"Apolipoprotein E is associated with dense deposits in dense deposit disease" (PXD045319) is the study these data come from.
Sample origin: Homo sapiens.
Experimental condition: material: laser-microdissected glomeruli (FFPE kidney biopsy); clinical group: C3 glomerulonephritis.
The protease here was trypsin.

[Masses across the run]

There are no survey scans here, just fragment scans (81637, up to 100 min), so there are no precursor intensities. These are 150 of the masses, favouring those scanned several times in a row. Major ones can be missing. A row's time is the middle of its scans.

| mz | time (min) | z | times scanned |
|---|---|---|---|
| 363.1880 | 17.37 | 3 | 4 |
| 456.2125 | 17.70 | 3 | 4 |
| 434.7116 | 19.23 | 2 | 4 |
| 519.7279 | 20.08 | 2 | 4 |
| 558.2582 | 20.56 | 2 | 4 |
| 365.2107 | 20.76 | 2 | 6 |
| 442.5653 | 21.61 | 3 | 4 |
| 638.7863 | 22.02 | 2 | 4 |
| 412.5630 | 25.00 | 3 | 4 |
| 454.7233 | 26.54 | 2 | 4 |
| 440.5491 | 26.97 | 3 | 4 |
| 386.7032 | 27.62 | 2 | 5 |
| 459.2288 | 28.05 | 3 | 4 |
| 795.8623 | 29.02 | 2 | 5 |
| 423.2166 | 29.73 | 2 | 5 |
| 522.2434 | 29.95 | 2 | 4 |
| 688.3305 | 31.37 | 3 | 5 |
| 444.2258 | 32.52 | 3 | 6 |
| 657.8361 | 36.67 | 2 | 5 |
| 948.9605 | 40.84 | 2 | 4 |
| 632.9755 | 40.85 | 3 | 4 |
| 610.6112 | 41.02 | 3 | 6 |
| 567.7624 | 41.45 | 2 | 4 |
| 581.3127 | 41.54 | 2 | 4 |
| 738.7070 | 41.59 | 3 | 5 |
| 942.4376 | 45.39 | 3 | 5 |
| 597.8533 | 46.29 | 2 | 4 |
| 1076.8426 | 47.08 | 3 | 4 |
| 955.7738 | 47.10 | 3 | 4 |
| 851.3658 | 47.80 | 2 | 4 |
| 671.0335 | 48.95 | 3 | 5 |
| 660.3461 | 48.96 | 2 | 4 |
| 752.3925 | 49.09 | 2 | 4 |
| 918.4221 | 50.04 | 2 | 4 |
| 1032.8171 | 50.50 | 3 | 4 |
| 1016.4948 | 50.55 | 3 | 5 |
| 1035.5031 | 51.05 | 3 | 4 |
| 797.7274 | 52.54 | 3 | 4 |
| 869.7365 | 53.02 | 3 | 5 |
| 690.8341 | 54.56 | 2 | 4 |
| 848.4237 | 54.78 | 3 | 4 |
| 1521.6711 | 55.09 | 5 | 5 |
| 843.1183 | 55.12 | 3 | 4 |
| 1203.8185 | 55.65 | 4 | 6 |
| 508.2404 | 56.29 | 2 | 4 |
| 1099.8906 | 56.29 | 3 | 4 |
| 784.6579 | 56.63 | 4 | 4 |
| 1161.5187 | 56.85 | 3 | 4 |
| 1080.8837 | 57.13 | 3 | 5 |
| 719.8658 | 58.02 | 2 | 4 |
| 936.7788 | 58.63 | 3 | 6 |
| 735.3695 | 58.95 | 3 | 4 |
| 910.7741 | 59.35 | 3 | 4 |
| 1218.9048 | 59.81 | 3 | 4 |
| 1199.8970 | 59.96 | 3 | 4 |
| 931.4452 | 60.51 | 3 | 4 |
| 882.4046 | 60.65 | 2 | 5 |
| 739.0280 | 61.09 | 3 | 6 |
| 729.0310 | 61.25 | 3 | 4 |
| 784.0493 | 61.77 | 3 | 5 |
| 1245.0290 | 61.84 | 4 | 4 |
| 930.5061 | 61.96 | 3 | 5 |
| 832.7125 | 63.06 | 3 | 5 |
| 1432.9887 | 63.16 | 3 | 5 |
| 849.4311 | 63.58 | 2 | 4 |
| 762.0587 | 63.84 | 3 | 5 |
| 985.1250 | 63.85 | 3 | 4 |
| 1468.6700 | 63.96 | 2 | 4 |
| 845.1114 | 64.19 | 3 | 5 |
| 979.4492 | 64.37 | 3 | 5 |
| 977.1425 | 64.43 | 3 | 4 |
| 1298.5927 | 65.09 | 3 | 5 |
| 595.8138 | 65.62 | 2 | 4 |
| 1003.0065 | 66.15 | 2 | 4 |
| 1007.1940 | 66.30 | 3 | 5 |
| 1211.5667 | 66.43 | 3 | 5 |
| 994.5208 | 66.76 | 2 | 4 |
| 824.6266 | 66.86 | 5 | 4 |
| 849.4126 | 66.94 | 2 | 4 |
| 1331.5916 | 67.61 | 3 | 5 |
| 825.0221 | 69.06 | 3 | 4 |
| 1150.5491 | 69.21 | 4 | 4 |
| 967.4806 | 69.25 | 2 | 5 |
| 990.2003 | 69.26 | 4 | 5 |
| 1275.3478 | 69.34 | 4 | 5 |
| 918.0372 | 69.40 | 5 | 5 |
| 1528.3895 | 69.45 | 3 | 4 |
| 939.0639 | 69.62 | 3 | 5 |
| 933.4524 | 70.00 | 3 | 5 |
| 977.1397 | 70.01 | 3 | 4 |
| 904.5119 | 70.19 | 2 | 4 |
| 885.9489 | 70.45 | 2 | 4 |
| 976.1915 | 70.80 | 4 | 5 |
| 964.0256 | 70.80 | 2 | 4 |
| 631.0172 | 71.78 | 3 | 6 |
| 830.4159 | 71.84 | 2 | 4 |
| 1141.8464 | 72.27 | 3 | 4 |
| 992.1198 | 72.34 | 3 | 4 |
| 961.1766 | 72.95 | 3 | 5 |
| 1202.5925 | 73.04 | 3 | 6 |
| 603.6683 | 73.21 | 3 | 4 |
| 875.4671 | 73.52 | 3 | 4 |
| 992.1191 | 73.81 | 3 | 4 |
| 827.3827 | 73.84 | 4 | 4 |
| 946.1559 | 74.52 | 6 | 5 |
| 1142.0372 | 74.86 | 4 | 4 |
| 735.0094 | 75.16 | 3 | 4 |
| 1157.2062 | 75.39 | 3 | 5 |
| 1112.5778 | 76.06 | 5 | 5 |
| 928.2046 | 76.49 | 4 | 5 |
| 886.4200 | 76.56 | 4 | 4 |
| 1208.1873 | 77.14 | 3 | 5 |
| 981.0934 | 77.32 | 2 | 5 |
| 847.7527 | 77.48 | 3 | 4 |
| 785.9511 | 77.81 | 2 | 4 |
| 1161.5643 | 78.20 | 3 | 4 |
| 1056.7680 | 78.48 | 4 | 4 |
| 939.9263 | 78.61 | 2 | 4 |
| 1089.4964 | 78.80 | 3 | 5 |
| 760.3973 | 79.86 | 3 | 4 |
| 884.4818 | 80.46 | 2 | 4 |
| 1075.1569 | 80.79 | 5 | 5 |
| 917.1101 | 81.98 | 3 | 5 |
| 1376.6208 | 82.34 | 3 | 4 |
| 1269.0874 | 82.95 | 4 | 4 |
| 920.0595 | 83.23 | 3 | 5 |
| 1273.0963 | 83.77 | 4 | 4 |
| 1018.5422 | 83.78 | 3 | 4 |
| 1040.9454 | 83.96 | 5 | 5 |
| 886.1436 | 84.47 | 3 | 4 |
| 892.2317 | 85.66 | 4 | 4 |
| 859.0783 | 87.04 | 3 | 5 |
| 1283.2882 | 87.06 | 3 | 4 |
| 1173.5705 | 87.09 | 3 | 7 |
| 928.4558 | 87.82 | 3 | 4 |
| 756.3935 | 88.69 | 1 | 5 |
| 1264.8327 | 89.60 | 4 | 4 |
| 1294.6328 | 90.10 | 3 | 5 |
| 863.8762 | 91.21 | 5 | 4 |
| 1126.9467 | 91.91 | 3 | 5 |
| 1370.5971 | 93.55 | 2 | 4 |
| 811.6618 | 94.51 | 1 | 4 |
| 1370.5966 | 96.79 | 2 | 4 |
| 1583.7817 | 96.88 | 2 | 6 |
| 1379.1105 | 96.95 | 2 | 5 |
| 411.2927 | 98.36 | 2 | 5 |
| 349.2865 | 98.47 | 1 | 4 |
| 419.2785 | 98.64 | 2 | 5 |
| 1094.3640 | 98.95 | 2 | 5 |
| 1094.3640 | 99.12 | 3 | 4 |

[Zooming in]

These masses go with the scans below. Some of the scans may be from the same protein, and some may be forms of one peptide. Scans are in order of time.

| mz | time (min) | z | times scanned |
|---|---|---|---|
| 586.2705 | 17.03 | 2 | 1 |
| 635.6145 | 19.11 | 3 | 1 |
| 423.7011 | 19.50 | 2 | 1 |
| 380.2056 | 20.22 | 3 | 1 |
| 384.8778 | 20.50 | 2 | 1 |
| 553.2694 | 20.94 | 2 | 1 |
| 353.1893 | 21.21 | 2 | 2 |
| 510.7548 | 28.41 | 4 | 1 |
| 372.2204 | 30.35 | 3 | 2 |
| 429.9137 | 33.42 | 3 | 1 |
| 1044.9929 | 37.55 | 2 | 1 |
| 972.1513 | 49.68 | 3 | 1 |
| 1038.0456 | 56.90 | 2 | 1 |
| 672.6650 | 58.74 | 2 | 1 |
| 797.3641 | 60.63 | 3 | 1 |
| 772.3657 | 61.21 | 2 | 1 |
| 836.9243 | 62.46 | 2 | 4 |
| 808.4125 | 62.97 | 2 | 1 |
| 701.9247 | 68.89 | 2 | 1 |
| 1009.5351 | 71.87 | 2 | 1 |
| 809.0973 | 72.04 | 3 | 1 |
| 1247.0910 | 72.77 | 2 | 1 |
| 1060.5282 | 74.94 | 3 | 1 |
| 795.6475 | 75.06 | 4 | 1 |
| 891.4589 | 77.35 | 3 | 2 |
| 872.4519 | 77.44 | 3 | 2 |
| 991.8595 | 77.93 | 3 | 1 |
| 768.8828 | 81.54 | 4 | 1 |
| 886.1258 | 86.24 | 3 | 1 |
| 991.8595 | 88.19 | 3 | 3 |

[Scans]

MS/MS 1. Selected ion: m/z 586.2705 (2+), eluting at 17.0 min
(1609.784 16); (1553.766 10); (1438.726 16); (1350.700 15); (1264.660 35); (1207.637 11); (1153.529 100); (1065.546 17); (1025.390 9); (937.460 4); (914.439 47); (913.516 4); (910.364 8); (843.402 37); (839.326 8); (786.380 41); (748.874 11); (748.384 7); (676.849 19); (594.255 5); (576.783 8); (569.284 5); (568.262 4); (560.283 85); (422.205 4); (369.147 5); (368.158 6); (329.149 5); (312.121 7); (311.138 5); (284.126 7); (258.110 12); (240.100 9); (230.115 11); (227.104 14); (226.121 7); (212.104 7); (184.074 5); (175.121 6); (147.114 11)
Annotation: 175.121 -> y1+, 226.121 -> int. AGP, 227.104 -> int. PE, 230.115 -> a2+, 240.100 -> b2-H2O+, 258.110 -> b2+, 284.126 -> int. GPE, 311.138 -> b3-H2O+, 312.121 -> b3-NH3+, 329.149 -> b3+, 368.158 -> b4-H2O+, 369.147 -> b4-NH3+, 422.205 -> y9++, 560.283 -> y6+, 594.255 -> b6-H2O+, 786.380 -> y8+, 843.402 -> y9+, 914.439 -> y10+
Hits:
- QEAGPEPSGSGR (probable)
Source protein: Podocin (NPHS2, Q9NP85)

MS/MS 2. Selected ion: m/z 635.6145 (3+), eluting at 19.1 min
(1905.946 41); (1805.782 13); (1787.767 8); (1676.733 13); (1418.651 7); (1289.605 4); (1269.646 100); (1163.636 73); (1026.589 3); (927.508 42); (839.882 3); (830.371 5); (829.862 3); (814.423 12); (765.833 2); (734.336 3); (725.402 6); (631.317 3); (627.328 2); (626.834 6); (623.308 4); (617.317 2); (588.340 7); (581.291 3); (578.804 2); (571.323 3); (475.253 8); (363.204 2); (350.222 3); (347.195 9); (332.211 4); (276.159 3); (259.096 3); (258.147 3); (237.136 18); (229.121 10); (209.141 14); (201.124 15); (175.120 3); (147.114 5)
Annotation: 147.114 -> y1+, 201.124 -> a2+, 229.121 -> b2+, 258.147 -> y2-H2O+, 276.159 -> y2+, 347.195 -> y3+, 363.204 -> y6++, 475.253 -> y4+, 588.340 -> y5+, 725.402 -> y6+, 765.833 -> y12-NH3++, 829.862 -> y13-H2O++, 830.371 -> y13-H2O++ iso1, 1289.605 -> y10+, 1418.651 -> y11+, 1676.733 -> y13+, 1787.767 -> y14-H2O+, 1805.782 -> y14+
Hits:
- VEEEEERC(+47.98)QHLQAEK (probable)
Source protein: Myosin-9 (MYH9, P35579)

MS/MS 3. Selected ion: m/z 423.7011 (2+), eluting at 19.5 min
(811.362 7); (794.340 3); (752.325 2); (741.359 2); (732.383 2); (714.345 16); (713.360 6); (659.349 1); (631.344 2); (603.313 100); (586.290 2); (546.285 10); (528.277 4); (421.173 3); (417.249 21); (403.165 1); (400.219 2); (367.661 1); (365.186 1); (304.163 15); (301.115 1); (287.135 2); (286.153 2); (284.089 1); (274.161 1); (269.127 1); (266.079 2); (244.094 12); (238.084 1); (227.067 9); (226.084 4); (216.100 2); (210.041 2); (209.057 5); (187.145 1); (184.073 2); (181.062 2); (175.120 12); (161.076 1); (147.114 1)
Annotation: 175.120 -> y1+, 216.100 -> a2+, 226.084 -> b2-H2O+, 227.067 -> b2-NH3+, 244.094 -> b2+, 284.089 -> b3-NH3+, 286.153 -> y2-H2O+, 287.135 -> y2-NH3+, 301.115 -> b3+, 304.163 -> y2+, 400.219 -> y3-NH3+, 417.249 -> y3+, 528.277 -> y4-H2O+, 586.290 -> y5-NH3+, 603.313 -> y5+, 713.360 -> y6-H2O+, 714.345 -> y6-NH3+
Hits:
- DQGELER (secure)
Source protein: Myosin-9 (MYH9, P35579)

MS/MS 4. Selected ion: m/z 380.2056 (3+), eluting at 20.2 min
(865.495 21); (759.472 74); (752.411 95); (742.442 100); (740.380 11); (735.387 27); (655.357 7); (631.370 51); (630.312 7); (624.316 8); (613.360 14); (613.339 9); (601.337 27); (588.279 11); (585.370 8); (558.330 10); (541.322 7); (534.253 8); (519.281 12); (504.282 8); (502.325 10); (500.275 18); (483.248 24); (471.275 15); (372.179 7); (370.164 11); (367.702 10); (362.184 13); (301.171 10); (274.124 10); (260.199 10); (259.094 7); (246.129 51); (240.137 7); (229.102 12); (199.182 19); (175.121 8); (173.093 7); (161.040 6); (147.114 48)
Annotation: 147.114 -> y1+, 246.129 -> a2+, 274.124 -> b2+, 367.702 -> y6-H2O++, 655.357 -> y5+, 735.387 -> y6-NH3+, 752.411 -> y6+, 865.495 -> y7+
Hits:
- C(+57.02)IIPNHEKK (secure)
Source protein: Myosin-9 (MYH9, P35579)

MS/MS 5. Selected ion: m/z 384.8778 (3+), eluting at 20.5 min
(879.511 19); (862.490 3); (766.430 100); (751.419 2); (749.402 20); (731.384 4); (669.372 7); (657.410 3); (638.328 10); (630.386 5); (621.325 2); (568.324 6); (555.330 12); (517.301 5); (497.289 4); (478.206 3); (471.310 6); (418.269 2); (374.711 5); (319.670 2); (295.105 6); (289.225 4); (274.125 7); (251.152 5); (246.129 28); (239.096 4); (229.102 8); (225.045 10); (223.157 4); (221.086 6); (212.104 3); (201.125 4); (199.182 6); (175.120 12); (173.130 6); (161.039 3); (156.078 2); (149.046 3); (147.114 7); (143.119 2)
Compared with scan 4, this peptide measures about 14.02 Da heavier. Shared peaks include that scan's b2+ and y1+. Shifted by that mass: that scan's y5+ to 669.372, y6+ to 766.430, y7+ to 879.511.
Annotation: 147.114 -> y1+, 201.125 -> y3-NH3++, 212.104 -> int. PN, 246.129 -> a2+, 274.125 -> b2+, 289.225 -> y2+, 374.711 -> y6-H2O++, 418.269 -> y3+, 478.206 -> int. PNHE, 555.330 -> y4+, 669.372 -> y5+, 749.402 -> y6-NH3+, 766.430 -> y6+, 862.490 -> y7-NH3+, 879.511 -> y7+
Hits:
- C(+57.02)IIPNHEK(+14.02)K (probable)
Source protein: Myosin-9 (MYH9, P35579)

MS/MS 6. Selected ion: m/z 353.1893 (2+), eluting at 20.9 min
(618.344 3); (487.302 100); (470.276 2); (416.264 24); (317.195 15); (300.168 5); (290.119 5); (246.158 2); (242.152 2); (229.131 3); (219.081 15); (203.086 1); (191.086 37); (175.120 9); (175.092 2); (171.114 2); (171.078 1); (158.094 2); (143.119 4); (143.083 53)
Annotation: 143.083 -> int. AA, 143.119 -> int. AV-CO, 158.094 -> y1-NH3+, 171.114 -> int. AV, 175.092 -> int. MA-CO, 175.120 -> y1+, 191.086 -> a2+, 203.086 -> int. MA, 219.081 -> b2+, 229.131 -> y2-NH3+, 242.152 -> int. AVA, 246.158 -> y2+, 290.119 -> b3+, 300.168 -> y3-NH3+, 317.195 -> y3+, 416.264 -> y4+, 470.276 -> y5-NH3+, 487.302 -> y5+, 618.344 -> y6+
Hits:
- SMAVAAR (secure)
Source protein: Myosin-9 (MYH9, P35579) (or a close relative)

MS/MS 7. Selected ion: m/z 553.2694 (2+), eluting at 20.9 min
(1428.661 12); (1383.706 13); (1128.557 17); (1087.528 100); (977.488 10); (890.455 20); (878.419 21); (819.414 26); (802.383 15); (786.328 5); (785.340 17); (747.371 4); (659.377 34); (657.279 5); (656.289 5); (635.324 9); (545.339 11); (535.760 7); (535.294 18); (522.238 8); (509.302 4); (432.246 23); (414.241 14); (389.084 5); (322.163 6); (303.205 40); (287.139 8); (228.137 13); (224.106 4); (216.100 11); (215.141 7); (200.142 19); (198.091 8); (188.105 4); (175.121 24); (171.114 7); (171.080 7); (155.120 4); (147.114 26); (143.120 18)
Annotation: 147.114 -> y1+, 188.105 -> a2+, 198.091 -> b2-H2O+, 200.142 -> int. NL-CO, 216.100 -> b2+, 228.137 -> int. NL, 287.139 -> b3+, 303.205 -> y2+, 414.241 -> y3-H2O+, 432.246 -> y3+, 545.339 -> y4+, 656.289 -> b6-H2O+, 657.279 -> b6-NH3+, 659.377 -> y5+, 785.340 -> b7-H2O+, 786.328 -> b7-NH3+, 802.383 -> y6-NH3+, 819.414 -> y6+, 890.455 -> y7+, 977.488 -> y8+
Hits:
- QSAC(+57.02)NLEK(+27.99)K (probable)
- QSAC(+57.02)NLEKK(+27.99) (outside chance)
The peaks do not settle the modification site.
Source protein: Myosin-9 (MYH9, P35579)

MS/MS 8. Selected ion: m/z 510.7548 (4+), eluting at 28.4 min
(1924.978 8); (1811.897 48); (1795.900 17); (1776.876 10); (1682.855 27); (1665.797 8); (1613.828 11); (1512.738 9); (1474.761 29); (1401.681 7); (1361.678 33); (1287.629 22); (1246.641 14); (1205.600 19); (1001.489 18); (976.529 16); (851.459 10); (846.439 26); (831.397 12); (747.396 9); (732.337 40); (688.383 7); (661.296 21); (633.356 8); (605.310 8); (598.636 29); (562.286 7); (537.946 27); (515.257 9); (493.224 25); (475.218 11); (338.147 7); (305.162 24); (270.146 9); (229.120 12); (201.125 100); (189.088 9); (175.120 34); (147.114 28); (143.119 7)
Annotation: 147.114 -> y1+, 201.125 -> a2+, 229.120 -> b2+, 338.147 -> int. EAH, 515.257 -> int. KN(+0.98)RD, 537.946 -> y14+++, 846.439 -> y7+, 1246.641 -> y11+, 1361.678 -> y12+, 1474.761 -> y13+, 1682.855 -> y15+, 1811.897 -> y16+, 1924.978 -> y17+
Hits:
- DLEAHIDSANKN(+0.98)RDEAIK (probable)
Source protein: Myosin-9 (MYH9, P35579)

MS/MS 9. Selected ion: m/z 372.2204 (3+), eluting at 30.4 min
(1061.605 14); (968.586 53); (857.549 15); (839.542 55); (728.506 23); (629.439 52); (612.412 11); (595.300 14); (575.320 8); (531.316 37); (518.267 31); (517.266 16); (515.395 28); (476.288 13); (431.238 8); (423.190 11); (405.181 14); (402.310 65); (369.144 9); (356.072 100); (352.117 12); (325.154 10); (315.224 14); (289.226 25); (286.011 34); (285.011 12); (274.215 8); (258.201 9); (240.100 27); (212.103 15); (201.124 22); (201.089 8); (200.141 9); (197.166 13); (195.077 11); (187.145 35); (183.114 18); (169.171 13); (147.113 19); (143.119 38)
Annotation: 147.113 -> y1+, 240.100 -> b2-H2O+, 258.201 -> y4++, 289.226 -> y2+, 315.224 -> y5++, 369.144 -> b3-H2O+, 402.310 -> y3+, 515.395 -> y4+, 612.412 -> y5-NH3+, 629.439 -> y5+, 728.506 -> y6+, 839.542 -> y7-H2O+, 857.549 -> y7+, 968.586 -> y8-NH3+
Hits:
- EQEVNILK(+14.02)K (favoured)
- EQEVNILKK(+14.02) (outside chance)
The peaks do not settle the modification site.
Source protein: Myosin-9 (MYH9, P35579)

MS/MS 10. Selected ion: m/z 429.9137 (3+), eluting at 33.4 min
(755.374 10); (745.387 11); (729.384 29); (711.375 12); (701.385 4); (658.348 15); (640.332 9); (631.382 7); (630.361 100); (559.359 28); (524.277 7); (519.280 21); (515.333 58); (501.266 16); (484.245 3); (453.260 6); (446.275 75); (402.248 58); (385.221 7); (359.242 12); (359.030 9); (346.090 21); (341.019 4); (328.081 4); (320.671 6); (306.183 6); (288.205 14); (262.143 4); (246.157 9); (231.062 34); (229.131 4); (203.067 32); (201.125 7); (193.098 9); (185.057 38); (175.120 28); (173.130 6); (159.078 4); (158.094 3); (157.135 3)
Annotation: 158.094 -> y1-NH3+, 175.120 -> y1+, 229.131 -> y2-NH3+, 246.157 -> y2+, 320.671 -> b5-H2O++, 359.242 -> y3+, 446.275 -> y4+, 559.359 -> y5+, 640.332 -> b5-H2O+, 658.348 -> b5+, 701.385 -> a6+, 711.375 -> b6-H2O+, 729.384 -> b6+
Hits:
- EKETK(+42.01)ALSLAR (favoured)
- EK(+42.01)ETKALSLAR (outside chance)
The peaks do not settle the modification site.
Source protein: Myosin-9 (MYH9, P35579) (or a close relative)

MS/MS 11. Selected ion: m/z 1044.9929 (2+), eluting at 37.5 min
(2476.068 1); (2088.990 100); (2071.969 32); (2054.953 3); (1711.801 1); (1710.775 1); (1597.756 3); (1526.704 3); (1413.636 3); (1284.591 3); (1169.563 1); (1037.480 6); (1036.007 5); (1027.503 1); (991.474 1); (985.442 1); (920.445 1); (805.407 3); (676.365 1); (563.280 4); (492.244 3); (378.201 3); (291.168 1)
Annotation: 291.168 -> y3+, 378.201 -> y4+, 492.244 -> y5+, 563.280 -> y6+, 676.365 -> y7+, 805.407 -> y8+, 920.445 -> y9+, 985.442 -> b8+, 991.474 -> y10+, 1169.563 -> b10+, 1284.591 -> b11+, 1413.636 -> b12+, 1526.704 -> b13+, 1597.756 -> b14+, 1711.801 -> b15+, 2088.990 -> precursor+
Hits:
- QAQQERDELADEIANSSGK (secure)
Source protein: Myosin-9 (MYH9, P35579)

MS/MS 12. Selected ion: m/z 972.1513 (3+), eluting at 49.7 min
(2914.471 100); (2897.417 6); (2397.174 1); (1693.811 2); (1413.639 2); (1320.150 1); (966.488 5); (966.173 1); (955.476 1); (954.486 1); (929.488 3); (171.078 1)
Annotation: -
Hits: no reliable match

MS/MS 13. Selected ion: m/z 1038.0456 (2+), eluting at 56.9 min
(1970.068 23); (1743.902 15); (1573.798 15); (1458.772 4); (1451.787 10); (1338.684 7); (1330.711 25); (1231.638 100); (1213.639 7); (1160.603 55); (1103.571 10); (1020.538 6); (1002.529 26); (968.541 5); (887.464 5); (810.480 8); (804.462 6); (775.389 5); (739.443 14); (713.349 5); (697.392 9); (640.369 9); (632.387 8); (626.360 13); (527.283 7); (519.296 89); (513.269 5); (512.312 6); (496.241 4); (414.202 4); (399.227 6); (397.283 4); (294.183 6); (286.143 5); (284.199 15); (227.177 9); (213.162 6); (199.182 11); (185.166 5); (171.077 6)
Annotation: -
Hits: none found

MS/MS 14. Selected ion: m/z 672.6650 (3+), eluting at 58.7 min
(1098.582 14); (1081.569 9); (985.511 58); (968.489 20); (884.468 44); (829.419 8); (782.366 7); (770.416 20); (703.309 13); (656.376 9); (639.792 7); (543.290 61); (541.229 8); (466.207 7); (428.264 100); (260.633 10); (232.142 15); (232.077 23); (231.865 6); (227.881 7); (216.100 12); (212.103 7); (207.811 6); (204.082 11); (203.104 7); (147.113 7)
Annotation: 204.082 -> a2+, 216.100 -> int. SQ, 232.077 -> b2+, 232.142 -> y2+, 428.264 -> y4+, 543.290 -> y5+, 656.376 -> y6+, 703.309 -> b7+, 770.416 -> y7+, 884.468 -> y8+, 968.489 -> y9-NH3+, 985.511 -> y9+, 1081.569 -> y10-NH3+, 1098.582 -> y10+
Hits:
- AC(+57.02)ADATLSQITNNIDPVGR (secure)
Source protein: Guanine nucleotide-binding protein G(I)/G(S)/G(T) subunit beta-1 (GNB1, P62873)

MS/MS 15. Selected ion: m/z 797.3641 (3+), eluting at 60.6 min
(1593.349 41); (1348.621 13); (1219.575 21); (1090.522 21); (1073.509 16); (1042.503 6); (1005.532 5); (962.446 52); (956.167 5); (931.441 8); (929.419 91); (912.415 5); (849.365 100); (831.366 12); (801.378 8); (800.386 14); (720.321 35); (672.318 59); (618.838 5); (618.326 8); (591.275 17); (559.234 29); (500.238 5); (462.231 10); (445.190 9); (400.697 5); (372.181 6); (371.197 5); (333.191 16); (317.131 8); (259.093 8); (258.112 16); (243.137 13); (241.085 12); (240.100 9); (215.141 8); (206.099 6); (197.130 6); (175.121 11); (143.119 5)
Annotation: 175.121 -> y1+, 215.141 -> int. EL-CO, 240.100 -> int. QE-H2O, 241.085 -> int. EE-H2O, 243.137 -> int. EL, 258.112 -> int. QE, 259.093 -> int. EE, 317.131 -> b2+, 333.191 -> y3+, 371.197 -> int. IQE, 372.181 -> int. ELE, 445.190 -> b3+, 462.231 -> y4+, 500.238 -> int. QELE, 559.234 -> b4+, 591.275 -> y5+, 672.318 -> b5+, 720.321 -> y6+, 800.386 -> b6+, 831.366 -> y7-H2O+, 849.365 -> y7+, 929.419 -> b7+, 962.446 -> y8+, 1042.503 -> b8+, 1090.522 -> y9+, 1219.575 -> y10+, 1348.621 -> y11+
Hits:
- (+57.02)-MQQNIQELEEQLEEEESAR (favoured)
Source protein: Myosin-9 (MYH9, P35579), if the peptide is right

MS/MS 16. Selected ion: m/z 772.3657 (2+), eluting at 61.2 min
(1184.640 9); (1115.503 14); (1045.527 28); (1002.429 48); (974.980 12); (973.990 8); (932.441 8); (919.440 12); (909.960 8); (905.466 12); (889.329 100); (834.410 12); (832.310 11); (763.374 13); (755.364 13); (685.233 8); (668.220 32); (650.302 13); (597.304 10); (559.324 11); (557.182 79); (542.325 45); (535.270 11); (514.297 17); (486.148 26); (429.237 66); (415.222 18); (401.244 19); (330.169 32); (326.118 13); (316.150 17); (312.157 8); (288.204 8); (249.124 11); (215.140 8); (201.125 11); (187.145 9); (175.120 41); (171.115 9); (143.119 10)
Annotation: 143.119 -> int. IG-CO, 171.115 -> int. IG, 175.120 -> y1+, 187.145 -> a2+, 215.140 -> b2+, 312.157 -> b3-H2O+, 316.150 -> int. TDV, 326.118 -> y2+, 330.169 -> b3+, 401.244 -> a4+, 429.237 -> b4+, 486.148 -> y3+, 542.325 -> b5+, 557.182 -> y4+, 668.220 -> y5-NH3+, 685.233 -> y5+, 763.374 -> precursor-H2O++, 832.310 -> y6+, 889.329 -> y7+, 1002.429 -> y8+, 1115.503 -> y9+
Hits:
- ITDVIIGFQAC(+57.02)C(+47.98)R (probable)
Source protein: Myosin-9 (MYH9, P35579)

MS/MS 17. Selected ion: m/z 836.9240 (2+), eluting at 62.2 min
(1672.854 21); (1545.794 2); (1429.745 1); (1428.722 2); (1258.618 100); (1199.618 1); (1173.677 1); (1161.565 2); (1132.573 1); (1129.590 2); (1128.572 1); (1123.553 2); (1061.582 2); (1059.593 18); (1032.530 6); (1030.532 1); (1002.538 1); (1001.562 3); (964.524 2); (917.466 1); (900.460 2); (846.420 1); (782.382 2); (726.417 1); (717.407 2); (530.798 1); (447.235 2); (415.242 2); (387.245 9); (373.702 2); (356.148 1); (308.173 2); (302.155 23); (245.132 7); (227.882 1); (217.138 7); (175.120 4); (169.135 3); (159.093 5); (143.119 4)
Annotation: 175.120 -> y1+, 217.138 -> a2+, 245.132 -> b2+, 302.155 -> b3+, 356.148 -> int. PEE, 387.245 -> a4+, 415.242 -> b4+, 717.407 -> y6+, 1032.530 -> y8+, 1161.565 -> y9+, 1258.618 -> y10+, 1428.722 -> y12+, 1672.854 -> precursor+
Hits:
- IMGIPEEE(+57.02)QMGLLR (outside chance)
- IMGIPEE(+57.02)EQMGLLR (outside chance)
The peaks do not settle the modification site.
Source protein: Myosin-9 (MYH9, P35579), if the peptide is right

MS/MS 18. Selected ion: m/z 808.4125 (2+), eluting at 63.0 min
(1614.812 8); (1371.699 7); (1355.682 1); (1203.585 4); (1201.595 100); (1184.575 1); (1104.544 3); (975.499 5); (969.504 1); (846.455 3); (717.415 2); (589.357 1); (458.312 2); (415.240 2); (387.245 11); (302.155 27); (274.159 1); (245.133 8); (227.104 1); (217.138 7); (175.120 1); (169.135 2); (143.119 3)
Annotation: 175.120 -> y1+, 217.138 -> a2+, 227.104 -> int. PE, 245.133 -> b2+, 274.159 -> a3+, 302.155 -> b3+, 387.245 -> a4+, 415.240 -> b4+, 458.312 -> y4+, 589.357 -> y5+, 717.415 -> y6+, 846.455 -> y7+, 975.499 -> y8+, 1104.544 -> y9+, 1184.575 -> y10-NH3+, 1201.595 -> y10+, 1371.699 -> y12+
Hits:
- IMGIPEEEQMGLLR (secure)
Source protein: Myosin-9 (MYH9, P35579)

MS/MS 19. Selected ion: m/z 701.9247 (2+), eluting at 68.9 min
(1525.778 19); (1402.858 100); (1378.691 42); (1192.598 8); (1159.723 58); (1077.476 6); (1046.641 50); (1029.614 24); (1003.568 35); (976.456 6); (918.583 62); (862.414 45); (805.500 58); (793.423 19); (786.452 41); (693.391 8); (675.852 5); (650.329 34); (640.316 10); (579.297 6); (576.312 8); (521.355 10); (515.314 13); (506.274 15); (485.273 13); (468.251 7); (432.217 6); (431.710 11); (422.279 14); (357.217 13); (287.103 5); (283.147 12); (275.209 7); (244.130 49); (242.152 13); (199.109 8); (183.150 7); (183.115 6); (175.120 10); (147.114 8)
Annotation: 147.114 -> y1+, 242.152 -> int. LQ, 244.130 -> b3+, 275.209 -> y2+, 357.217 -> b4+, 422.279 -> y3+, 468.251 -> b5-NH3+, 485.273 -> b5+, 515.314 -> y9-NH3++, 521.355 -> y4+, 805.500 -> y7+, 918.583 -> y8+, 1029.614 -> y9-NH3+, 1046.641 -> y9+, 1159.723 -> y10+, 1402.858 -> precursor+
Hits:
- SGVLQLGNIVFKK (secure)
Source protein: Myosin-9 (MYH9, P35579)

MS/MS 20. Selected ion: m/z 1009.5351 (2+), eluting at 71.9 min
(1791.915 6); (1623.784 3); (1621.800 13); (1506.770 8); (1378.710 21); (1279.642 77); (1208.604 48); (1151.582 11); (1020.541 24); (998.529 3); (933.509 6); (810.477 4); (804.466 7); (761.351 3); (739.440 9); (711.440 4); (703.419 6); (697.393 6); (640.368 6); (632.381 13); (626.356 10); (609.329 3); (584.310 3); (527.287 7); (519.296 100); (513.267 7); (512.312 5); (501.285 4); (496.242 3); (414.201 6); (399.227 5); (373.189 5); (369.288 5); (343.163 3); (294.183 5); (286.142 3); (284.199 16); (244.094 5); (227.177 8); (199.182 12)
Annotation: 199.182 -> a2+, 227.177 -> b2+, 244.094 -> int. DQ, 284.199 -> b3+, 286.142 -> int. GLD, 294.183 -> y2+, 343.163 -> int. DQV, 373.189 -> int. PGAF, 399.227 -> int. IGLD, 414.201 -> int. GLDQ, 512.312 -> b5+, 519.296 -> y5+, 632.381 -> y6+, 640.368 -> b6+, 703.419 -> y7+, 711.440 -> a7+, 739.440 -> b7+, 804.466 -> y8+, 810.477 -> b8+, 933.509 -> y9+, 1020.541 -> y10+, 1151.582 -> y11+, 1208.604 -> y12+, 1279.642 -> y13+, 1378.710 -> y14+, 1506.770 -> y15+, 1621.800 -> y16+, 1791.915 -> y18+
Hits:
- IIGLDQVAGMSETALPGAFK (secure)
Source protein: Myosin-9 (MYH9, P35579)

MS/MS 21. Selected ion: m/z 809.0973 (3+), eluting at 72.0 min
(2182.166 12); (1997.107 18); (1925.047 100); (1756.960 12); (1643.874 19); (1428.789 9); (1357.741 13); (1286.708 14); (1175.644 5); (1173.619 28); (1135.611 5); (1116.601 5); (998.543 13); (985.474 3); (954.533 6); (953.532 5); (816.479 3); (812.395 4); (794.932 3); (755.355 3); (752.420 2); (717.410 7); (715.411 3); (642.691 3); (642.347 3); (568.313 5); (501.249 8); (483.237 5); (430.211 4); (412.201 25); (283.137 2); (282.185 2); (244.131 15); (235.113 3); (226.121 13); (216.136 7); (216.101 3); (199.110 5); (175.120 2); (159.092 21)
Annotation: 159.092 -> imm W, 175.120 -> y1+, 216.101 -> int. GSA, 216.136 -> a2+, 226.121 -> b2-H2O+, 244.131 -> b2+, 282.185 -> int. PAL, 412.201 -> b3-H2O+, 430.211 -> b3+, 483.237 -> b4-H2O+, 501.249 -> b4+, 717.410 -> y6+, 816.479 -> y7+, 953.532 -> y8+, 954.533 -> y8+ iso1, 998.543 -> y20++, 1116.601 -> y9+, 1173.619 -> y10+, 1286.708 -> y11+, 1357.741 -> y12+, 1428.789 -> y13+, 1643.874 -> y16+, 1756.960 -> y17+, 1925.047 -> y19+, 2182.166 -> y21+
Hits:
- (+57.02)-VSWAPALGSAAALGYHVQFGPLR (uncertain)
Source protein: von Willebrand factor A domain-containing protein 1 (VWA1, Q6PCB0), if the peptide is right

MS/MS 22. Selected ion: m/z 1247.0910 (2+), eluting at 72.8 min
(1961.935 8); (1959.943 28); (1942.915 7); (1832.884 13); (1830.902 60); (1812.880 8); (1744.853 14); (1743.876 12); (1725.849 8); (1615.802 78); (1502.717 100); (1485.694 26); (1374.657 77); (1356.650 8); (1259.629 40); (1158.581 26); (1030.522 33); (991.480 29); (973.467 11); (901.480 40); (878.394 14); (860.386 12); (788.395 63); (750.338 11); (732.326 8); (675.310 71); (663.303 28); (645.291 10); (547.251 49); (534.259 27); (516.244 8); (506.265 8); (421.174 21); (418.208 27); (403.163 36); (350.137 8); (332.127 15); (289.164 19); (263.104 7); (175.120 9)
Annotation: 175.120 -> y1+, 263.104 -> b2+, 289.164 -> y2+, 332.127 -> b3-H2O+, 350.137 -> b3+, 403.163 -> b4-H2O+, 418.208 -> y3+, 421.174 -> b4+, 506.265 -> a5+, 516.244 -> b5-H2O+, 534.259 -> b5+, 547.251 -> y4+, 645.291 -> b6-H2O+, 663.303 -> b6+, 675.310 -> y5+, 732.326 -> b7-H2O+, 750.338 -> b7+, 788.395 -> y6+, 860.386 -> b8-H2O+, 878.394 -> b8+, 901.480 -> y7+, 973.467 -> b9-H2O+, 991.480 -> b9+, 1030.522 -> y8+, 1158.581 -> y9+, 1259.629 -> y10+, 1356.650 -> y11-H2O+, 1374.657 -> y11+, 1485.694 -> y12-NH3+, 1502.717 -> y12+, 1615.802 -> y13+, 1725.849 -> y14-H2O+, 1743.876 -> y14+, 1812.880 -> y15-H2O+, 1830.902 -> y15+, 1942.915 -> y16-NH3+, 1959.943 -> y16+
Hits:
- DFSALESQLQDTQELLQEENR (secure)
Source protein: Myosin-9 (MYH9, P35579)

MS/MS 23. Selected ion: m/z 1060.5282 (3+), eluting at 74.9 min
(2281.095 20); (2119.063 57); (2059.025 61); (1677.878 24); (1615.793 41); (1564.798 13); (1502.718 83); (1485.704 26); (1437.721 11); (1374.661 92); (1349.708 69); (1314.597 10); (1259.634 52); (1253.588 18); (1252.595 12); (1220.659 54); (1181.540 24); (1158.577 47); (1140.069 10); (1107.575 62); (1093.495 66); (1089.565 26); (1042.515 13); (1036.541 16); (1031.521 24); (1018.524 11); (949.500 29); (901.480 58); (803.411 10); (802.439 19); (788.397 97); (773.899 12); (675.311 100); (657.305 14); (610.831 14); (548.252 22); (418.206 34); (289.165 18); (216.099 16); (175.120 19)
Relative to scan 22, this peptide measures about 686.40 Da heavier. Shared peaks include scan 22's y5+, y6+, y7+, y9+, y10+, y11+, y12+ and y13+. Moved by the same mass: that scan's b2+ to 949.500 (b8+ here), b3+ to 1036.541 (b9+ here), b4+ to 1107.575 (b10+ here), b5+ to 1220.659 (b11+ here), b6+ to 1349.708 (b12+ here).
Annotation: 175.120 -> y1+, 216.099 -> int. SQ, 289.165 -> y2+, 418.206 -> y3+, 610.831 -> b11++, 657.305 -> y5-H2O+, 675.311 -> y5+, 773.899 -> b14-H2O++, 788.397 -> y6+, 802.439 -> b7+, 901.480 -> y7+, 949.500 -> b8+, 1018.524 -> b9-H2O+, 1031.521 -> y26+++, 1036.541 -> b9+, 1089.565 -> b10-H2O+, 1107.575 -> b10+, 1140.069 -> b20++, 1158.577 -> y9+, 1220.659 -> b11+, 1259.634 -> y10+, 1349.708 -> b12+, 1374.661 -> y11+, 1437.721 -> b25-NH3++, 1485.704 -> y12-NH3+, 1502.718 -> y12+, 1564.798 -> b14+, 1615.793 -> y13+, 1677.878 -> b15+
Hits:
- SSKLTK(+42.01)DFSALESQLQDTQELLQEENR (favoured)
- SSK(+42.01)LTKDFSALESQLQDTQELLQEENR (outside chance)
The peaks do not settle the modification site.
Source protein: Myosin-9 (MYH9, P35579)

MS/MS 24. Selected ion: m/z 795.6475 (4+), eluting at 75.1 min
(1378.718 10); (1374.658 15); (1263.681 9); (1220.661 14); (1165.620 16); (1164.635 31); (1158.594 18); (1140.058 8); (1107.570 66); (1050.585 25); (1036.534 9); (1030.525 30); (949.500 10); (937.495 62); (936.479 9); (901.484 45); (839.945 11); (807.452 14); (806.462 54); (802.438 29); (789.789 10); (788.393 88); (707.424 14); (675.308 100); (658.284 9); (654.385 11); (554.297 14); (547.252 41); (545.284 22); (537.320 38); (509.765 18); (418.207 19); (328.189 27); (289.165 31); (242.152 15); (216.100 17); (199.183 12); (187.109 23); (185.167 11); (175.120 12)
Compared with scan 22, the neutral mass is about 686.39 Da heavier. Shared peaks include scan 22's y3+, y4+, y5+, y6+, y7+, y8+, y9+ and y11+. Shifted by that mass: that scan's b2+ to 949.500 (b8+ here), b3+ to 1036.534 (b9+ here), b4+ to 1107.570 (b10+ here), b5+ to 1220.661 (b11+ here).
Annotation: 175.120 -> y1+, 216.100 -> int. SQ, 242.152 -> int. QL, 289.165 -> y2+, 418.207 -> y3+, 509.765 -> b9-H2O++, 545.284 -> b10-H2O++, 547.252 -> y4+, 554.297 -> b10++, 658.284 -> y5-NH3+, 675.308 -> y5+, 788.393 -> y6+, 802.438 -> b7+, 901.484 -> y7+, 949.500 -> b8+, 1030.525 -> y8+, 1036.534 -> b9+, 1107.570 -> b10+, 1140.058 -> b20++, 1158.594 -> y9+, 1220.661 -> b11+, 1374.658 -> y11+
Hits:
- SSKLTK(+42.01)DFSALESQLQDTQELLQEENR (favoured)
- SSK(+42.01)LTKDFSALESQLQDTQELLQEENR (outside chance)
The peaks do not settle the modification site.
Source protein: Myosin-9 (MYH9, P35579)

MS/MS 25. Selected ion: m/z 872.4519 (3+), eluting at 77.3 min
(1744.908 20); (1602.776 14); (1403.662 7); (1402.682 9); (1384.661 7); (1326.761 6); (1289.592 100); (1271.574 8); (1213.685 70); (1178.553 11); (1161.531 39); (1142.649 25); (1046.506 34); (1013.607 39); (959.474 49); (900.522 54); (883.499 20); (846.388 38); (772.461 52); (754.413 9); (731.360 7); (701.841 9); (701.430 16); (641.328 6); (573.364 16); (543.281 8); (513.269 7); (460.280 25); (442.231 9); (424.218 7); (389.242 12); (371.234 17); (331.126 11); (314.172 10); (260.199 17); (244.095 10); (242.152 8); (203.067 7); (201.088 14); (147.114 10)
Annotation: 147.114 -> y1+, 201.088 -> int. AE, 203.067 -> int. DS, 242.152 -> int. QI, 244.095 -> int. DQ, 260.199 -> y2+, 314.172 -> int. IAE, 331.126 -> int. SDQ, 371.234 -> b3+, 389.242 -> y3+, 442.231 -> int. QIAE, 460.280 -> y4+, 543.281 -> b5+, 573.364 -> y5+, 701.430 -> y6+, 701.841 -> b13++, 731.360 -> b7+, 772.461 -> y7+, 846.388 -> b8+, 883.499 -> y8-NH3+, 900.522 -> y8+, 959.474 -> b9+, 1013.607 -> y9+, 1046.506 -> b10+, 1142.649 -> y10+, 1161.531 -> b11+, 1213.685 -> y11+, 1271.574 -> b12-H2O+, 1289.592 -> b12+, 1326.761 -> y12+, 1384.661 -> b13-H2O+, 1402.682 -> b13+, 1602.776 -> b15+
Hits:
- KLEGDSTDLSDQIAELQAQIAELK (secure)
Source protein: Myosin-9 (MYH9, P35579)

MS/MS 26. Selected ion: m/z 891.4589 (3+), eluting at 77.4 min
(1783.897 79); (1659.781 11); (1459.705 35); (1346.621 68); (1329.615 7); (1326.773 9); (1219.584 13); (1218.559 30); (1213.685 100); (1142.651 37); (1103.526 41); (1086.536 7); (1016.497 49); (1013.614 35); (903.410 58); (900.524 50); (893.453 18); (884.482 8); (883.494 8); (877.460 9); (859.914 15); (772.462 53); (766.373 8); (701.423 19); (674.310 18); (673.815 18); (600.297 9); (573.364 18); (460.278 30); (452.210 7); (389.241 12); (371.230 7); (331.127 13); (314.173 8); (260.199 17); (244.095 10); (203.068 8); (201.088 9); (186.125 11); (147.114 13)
Against scan 25, the neutral mass is about 57.02 Da heavier. Shared peaks include that scan's y5+, y6+, y7+, y8+, y9+, y10+, y11+ and y12+. Shifted by that mass: that scan's b5+ to 600.297, b8+ to 903.410, b9+ to 1016.497, b10+ to 1103.526, b11+ to 1218.559.
Annotation: 147.114 -> y1+, 186.125 -> b1+, 201.088 -> int. AE, 203.068 -> int. DS, 244.095 -> int. DQ, 260.199 -> y2+, 314.173 -> int. IAE, 331.127 -> int. SDQ, 371.230 -> y3-H2O+, 389.241 -> y3+, 452.210 -> b8++, 460.278 -> y4+, 573.364 -> y5+, 600.297 -> b5+, 673.815 -> b12++, 701.423 -> y6+, 772.462 -> y7+, 883.494 -> y8-NH3+, 900.524 -> y8+, 903.410 -> b8+, 1013.614 -> y9+, 1016.497 -> b9+, 1103.526 -> b10+, 1142.651 -> y10+, 1213.685 -> y11+, 1218.559 -> b11+, 1326.773 -> y12+, 1346.621 -> b12+, 1459.705 -> b13+, 1659.781 -> b15+
Hits:
- (+57.02)-KLEGDSTDLSDQIAELQAQIAELK (uncertain)
- K(+57.02)LEGDSTDLSDQIAELQAQIAELK (outside chance)
The peaks do not settle the modification site.
Source protein: Myosin-9 (MYH9, P35579)

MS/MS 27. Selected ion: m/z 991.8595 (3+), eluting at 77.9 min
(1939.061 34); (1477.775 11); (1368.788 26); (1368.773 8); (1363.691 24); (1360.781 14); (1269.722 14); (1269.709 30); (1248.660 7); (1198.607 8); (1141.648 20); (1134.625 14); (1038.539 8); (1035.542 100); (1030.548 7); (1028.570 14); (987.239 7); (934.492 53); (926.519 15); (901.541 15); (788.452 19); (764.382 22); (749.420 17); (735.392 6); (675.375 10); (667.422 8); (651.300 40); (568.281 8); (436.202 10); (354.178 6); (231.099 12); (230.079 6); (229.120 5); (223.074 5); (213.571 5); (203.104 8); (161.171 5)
Annotation: 203.104 -> a2+, 229.120 -> int. VE, 230.079 -> int. DN, 231.099 -> b2+, 436.202 -> y4+, 651.300 -> y6+, 749.420 -> b13++, 764.382 -> y7+, 934.492 -> y9+, 1028.570 -> b9+, 1035.542 -> y10+, 1134.625 -> y11+, 1141.648 -> b10+, 1248.660 -> y12+, 1269.709 -> b11+, 1363.691 -> y13+, 1368.773 -> b12+, 1939.061 -> b17+
Hits:
- TELADKVTK(+42.01)LQVELDNVTGLLSQSDSK (outside chance)
- TELADK(+42.01)VTKLQVELDNVTGLLSQSDSK (outside chance)
The peaks do not settle the modification site.
Source protein: Myosin-9 (MYH9, P35579), if the peptide is right

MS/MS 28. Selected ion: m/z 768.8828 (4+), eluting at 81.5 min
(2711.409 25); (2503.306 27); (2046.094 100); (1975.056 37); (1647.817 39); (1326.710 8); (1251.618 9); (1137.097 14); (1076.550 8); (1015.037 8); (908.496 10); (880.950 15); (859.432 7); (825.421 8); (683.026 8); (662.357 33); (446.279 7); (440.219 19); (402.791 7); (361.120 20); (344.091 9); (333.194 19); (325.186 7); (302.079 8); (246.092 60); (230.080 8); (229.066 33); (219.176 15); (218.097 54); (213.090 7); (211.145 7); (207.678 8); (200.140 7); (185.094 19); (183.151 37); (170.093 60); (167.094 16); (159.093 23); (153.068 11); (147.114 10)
Annotation: 147.114 -> y1+, 159.093 -> imm W, 183.151 -> int. PL-CO, 185.094 -> int. DP-CO, 211.145 -> int. PL, 213.090 -> int. DP, 218.097 -> a2+, 229.066 -> b2-NH3+, 230.080 -> int. ND, 246.092 -> b2+, 325.186 -> int. PLN, 333.194 -> y2+, 344.091 -> b3-NH3+, 361.120 -> b3+, 440.219 -> int. DPLN, 446.279 -> y3+, 662.357 -> y5+, 880.950 -> y14++, 908.496 -> y7+, 1015.037 -> y17-NH3++, 1137.097 -> y19++, 1251.618 -> y21++, 1647.817 -> y13+, 1975.056 -> y16+, 2046.094 -> y17+
Hits:
- NMDPLNDNIATLLH(+57.02)QSSDKFVSELWK (uncertain)
- NMDPLNDNIATLLHQSSDK(+57.02)FVSELWK (outside chance)
The peaks do not settle the modification site.
Source protein: Myosin-9 (MYH9, P35579), if the peptide is right

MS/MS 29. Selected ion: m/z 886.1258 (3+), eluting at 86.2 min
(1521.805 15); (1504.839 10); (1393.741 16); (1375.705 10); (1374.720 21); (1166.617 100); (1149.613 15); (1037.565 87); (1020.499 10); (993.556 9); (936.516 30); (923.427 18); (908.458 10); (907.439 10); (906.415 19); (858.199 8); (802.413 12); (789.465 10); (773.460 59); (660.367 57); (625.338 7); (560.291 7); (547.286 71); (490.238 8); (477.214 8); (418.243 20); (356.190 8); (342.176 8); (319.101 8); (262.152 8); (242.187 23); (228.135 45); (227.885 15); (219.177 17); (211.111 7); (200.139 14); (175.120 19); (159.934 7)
Annotation: 175.120 -> y1+, 200.139 -> a2+, 211.111 -> b2-NH3+, 228.135 -> b2+, 262.152 -> y2+, 418.243 -> y3+, 490.238 -> b4+, 547.286 -> y4+, 660.367 -> y5+, 773.460 -> y6+, 802.413 -> y14-NH3++, 906.415 -> b8-NH3+, 923.427 -> b8+, 936.516 -> y7+, 1037.565 -> y8+, 1166.617 -> y9+, 1375.705 -> y11-H2O+, 1393.741 -> y11+, 1521.805 -> y13+
Hits:
- INFDVNGYIVGANIETYLLEK(+27.99)SR (probable)
Source protein: Myosin-9 (MYH9, P35579)

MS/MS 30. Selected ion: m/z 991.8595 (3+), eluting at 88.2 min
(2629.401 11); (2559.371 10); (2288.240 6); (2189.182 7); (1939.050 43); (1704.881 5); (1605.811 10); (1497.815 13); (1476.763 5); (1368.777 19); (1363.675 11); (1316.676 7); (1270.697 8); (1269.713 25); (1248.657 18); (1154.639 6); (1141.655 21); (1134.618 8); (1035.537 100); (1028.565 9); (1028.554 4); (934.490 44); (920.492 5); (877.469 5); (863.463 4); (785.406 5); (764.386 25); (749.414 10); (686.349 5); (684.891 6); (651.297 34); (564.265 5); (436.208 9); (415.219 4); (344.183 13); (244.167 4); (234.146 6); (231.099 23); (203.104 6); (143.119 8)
Annotation: 143.119 -> imm K(ac), 203.104 -> a2+, 231.099 -> b2+, 234.146 -> y2+, 344.183 -> b3+, 415.219 -> b4+, 436.208 -> y4+, 564.265 -> y5+, 651.297 -> y6+, 684.891 -> b12++, 749.414 -> b13++, 764.386 -> y7+, 863.463 -> b15++, 877.469 -> y8+, 920.492 -> b16++, 934.490 -> y9+, 1028.565 -> b9+, 1035.537 -> y10+, 1134.618 -> y11+, 1141.655 -> b10+, 1248.657 -> y12+, 1269.713 -> b11+, 1363.675 -> y13+, 1368.777 -> b12+, 1476.763 -> y14+, 1497.815 -> b13+, 1605.811 -> y15+, 1704.881 -> y16+, 1939.050 -> b17+, 2559.371 -> y23+
Hits:
- TELADKVTK(+42.01)LQVELDNVTGLLSQSDSK (uncertain)
- TELADK(+42.01)VTKLQVELDNVTGLLSQSDSK (outside chance)
The peaks do not settle the modification site.
Source protein: Myosin-9 (MYH9, P35579)

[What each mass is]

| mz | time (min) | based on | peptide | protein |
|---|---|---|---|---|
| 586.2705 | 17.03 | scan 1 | QEAGPEPSGSGR | NPHS2 |
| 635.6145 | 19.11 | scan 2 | VEEEEERC(+47.98)QHLQAEK | MYH9 |
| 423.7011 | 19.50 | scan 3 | DQGELER | MYH9 |
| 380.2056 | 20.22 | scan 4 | C(+57.02)IIPNHEKK | MYH9 |
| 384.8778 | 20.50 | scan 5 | C(+57.02)IIPNHEK(+14.02)K | MYH9 |
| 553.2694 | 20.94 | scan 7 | QSAC(+57.02)NLEK(+27.99)K (site uncertain) | MYH9 |
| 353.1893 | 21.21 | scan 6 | SMAVAAR | MYH9 (or a close relative) |
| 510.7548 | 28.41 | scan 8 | DLEAHIDSANKN(+0.98)RDEAIK | MYH9 |
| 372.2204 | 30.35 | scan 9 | EQEVNILK(+14.02)K (site uncertain) | MYH9 |
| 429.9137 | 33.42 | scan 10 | EKETK(+42.01)ALSLAR (site uncertain) | MYH9 (or a close relative) |
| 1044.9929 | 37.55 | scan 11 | QAQQERDELADEIANSSGK | MYH9 |
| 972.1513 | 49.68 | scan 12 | unknown | - |
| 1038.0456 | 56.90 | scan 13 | unknown | - |
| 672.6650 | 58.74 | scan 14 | AC(+57.02)ADATLSQITNNIDPVGR | GNB1 |
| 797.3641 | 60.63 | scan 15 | (+57.02)-MQQNIQELEEQLEEEESAR (uncertain) | MYH9, if the peptide is right |
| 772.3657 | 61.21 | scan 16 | ITDVIIGFQAC(+57.02)C(+47.98)R | MYH9 |
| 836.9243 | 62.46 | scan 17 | IMGIPEEE(+57.02)QMGLLR (only a guess) | MYH9, if the peptide is right |
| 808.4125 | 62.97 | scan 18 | IMGIPEEEQMGLLR | MYH9 |
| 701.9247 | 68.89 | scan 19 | SGVLQLGNIVFKK | MYH9 |
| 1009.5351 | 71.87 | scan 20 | IIGLDQVAGMSETALPGAFK | MYH9 |
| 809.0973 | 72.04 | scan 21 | (+57.02)-VSWAPALGSAAALGYHVQFGPLR (uncertain) | VWA1, if the peptide is right |
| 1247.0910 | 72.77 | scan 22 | DFSALESQLQDTQELLQEENR | MYH9 |
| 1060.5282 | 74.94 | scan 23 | SSKLTK(+42.01)DFSALESQLQDTQELLQEENR (site uncertain) | MYH9 |
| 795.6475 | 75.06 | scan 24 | SSKLTK(+42.01)DFSALESQLQDTQELLQEENR (site uncertain) | MYH9 |
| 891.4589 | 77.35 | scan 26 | (+57.02)-KLEGDSTDLSDQIAELQAQIAELK (site uncertain) | MYH9 |
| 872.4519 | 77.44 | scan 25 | KLEGDSTDLSDQIAELQAQIAELK | MYH9 |
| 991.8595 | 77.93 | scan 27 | TELADKVTK(+42.01)LQVELDNVTGLLSQSDSK (only a guess) | MYH9, if the peptide is right |
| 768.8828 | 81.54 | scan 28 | NMDPLNDNIATLLH(+57.02)QSSDKFVSELWK (only a guess) | MYH9, if the peptide is right |
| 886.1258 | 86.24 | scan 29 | INFDVNGYIVGANIETYLLEK(+27.99)SR | MYH9 |
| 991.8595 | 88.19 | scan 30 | TELADKVTK(+42.01)LQVELDNVTGLLSQSDSK (site uncertain) | MYH9 |

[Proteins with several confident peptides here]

- Scans 2, 3, 4, 5, 6, 7, 8, 9, 10, 11, 16, 18, 19, 20, 22, 23, 24, 25, 26, 29 and 30: 18 peptides of Myosin-9 (MYH9, P35579). These scans cover residues 203-209, 241-263, 328-341, 344-356, 618-637, 671-679, 779-791, 924-938, 1052-1075, 1166-1174, 1269-1322, 1434-1442, 1473-1483, 1606-1612, 1621-1638 and 1698-1716 of its 1960 residues. 2 of the peptides could also come from a close relative. Scans 15, 17, 27 and 28 may belong here too.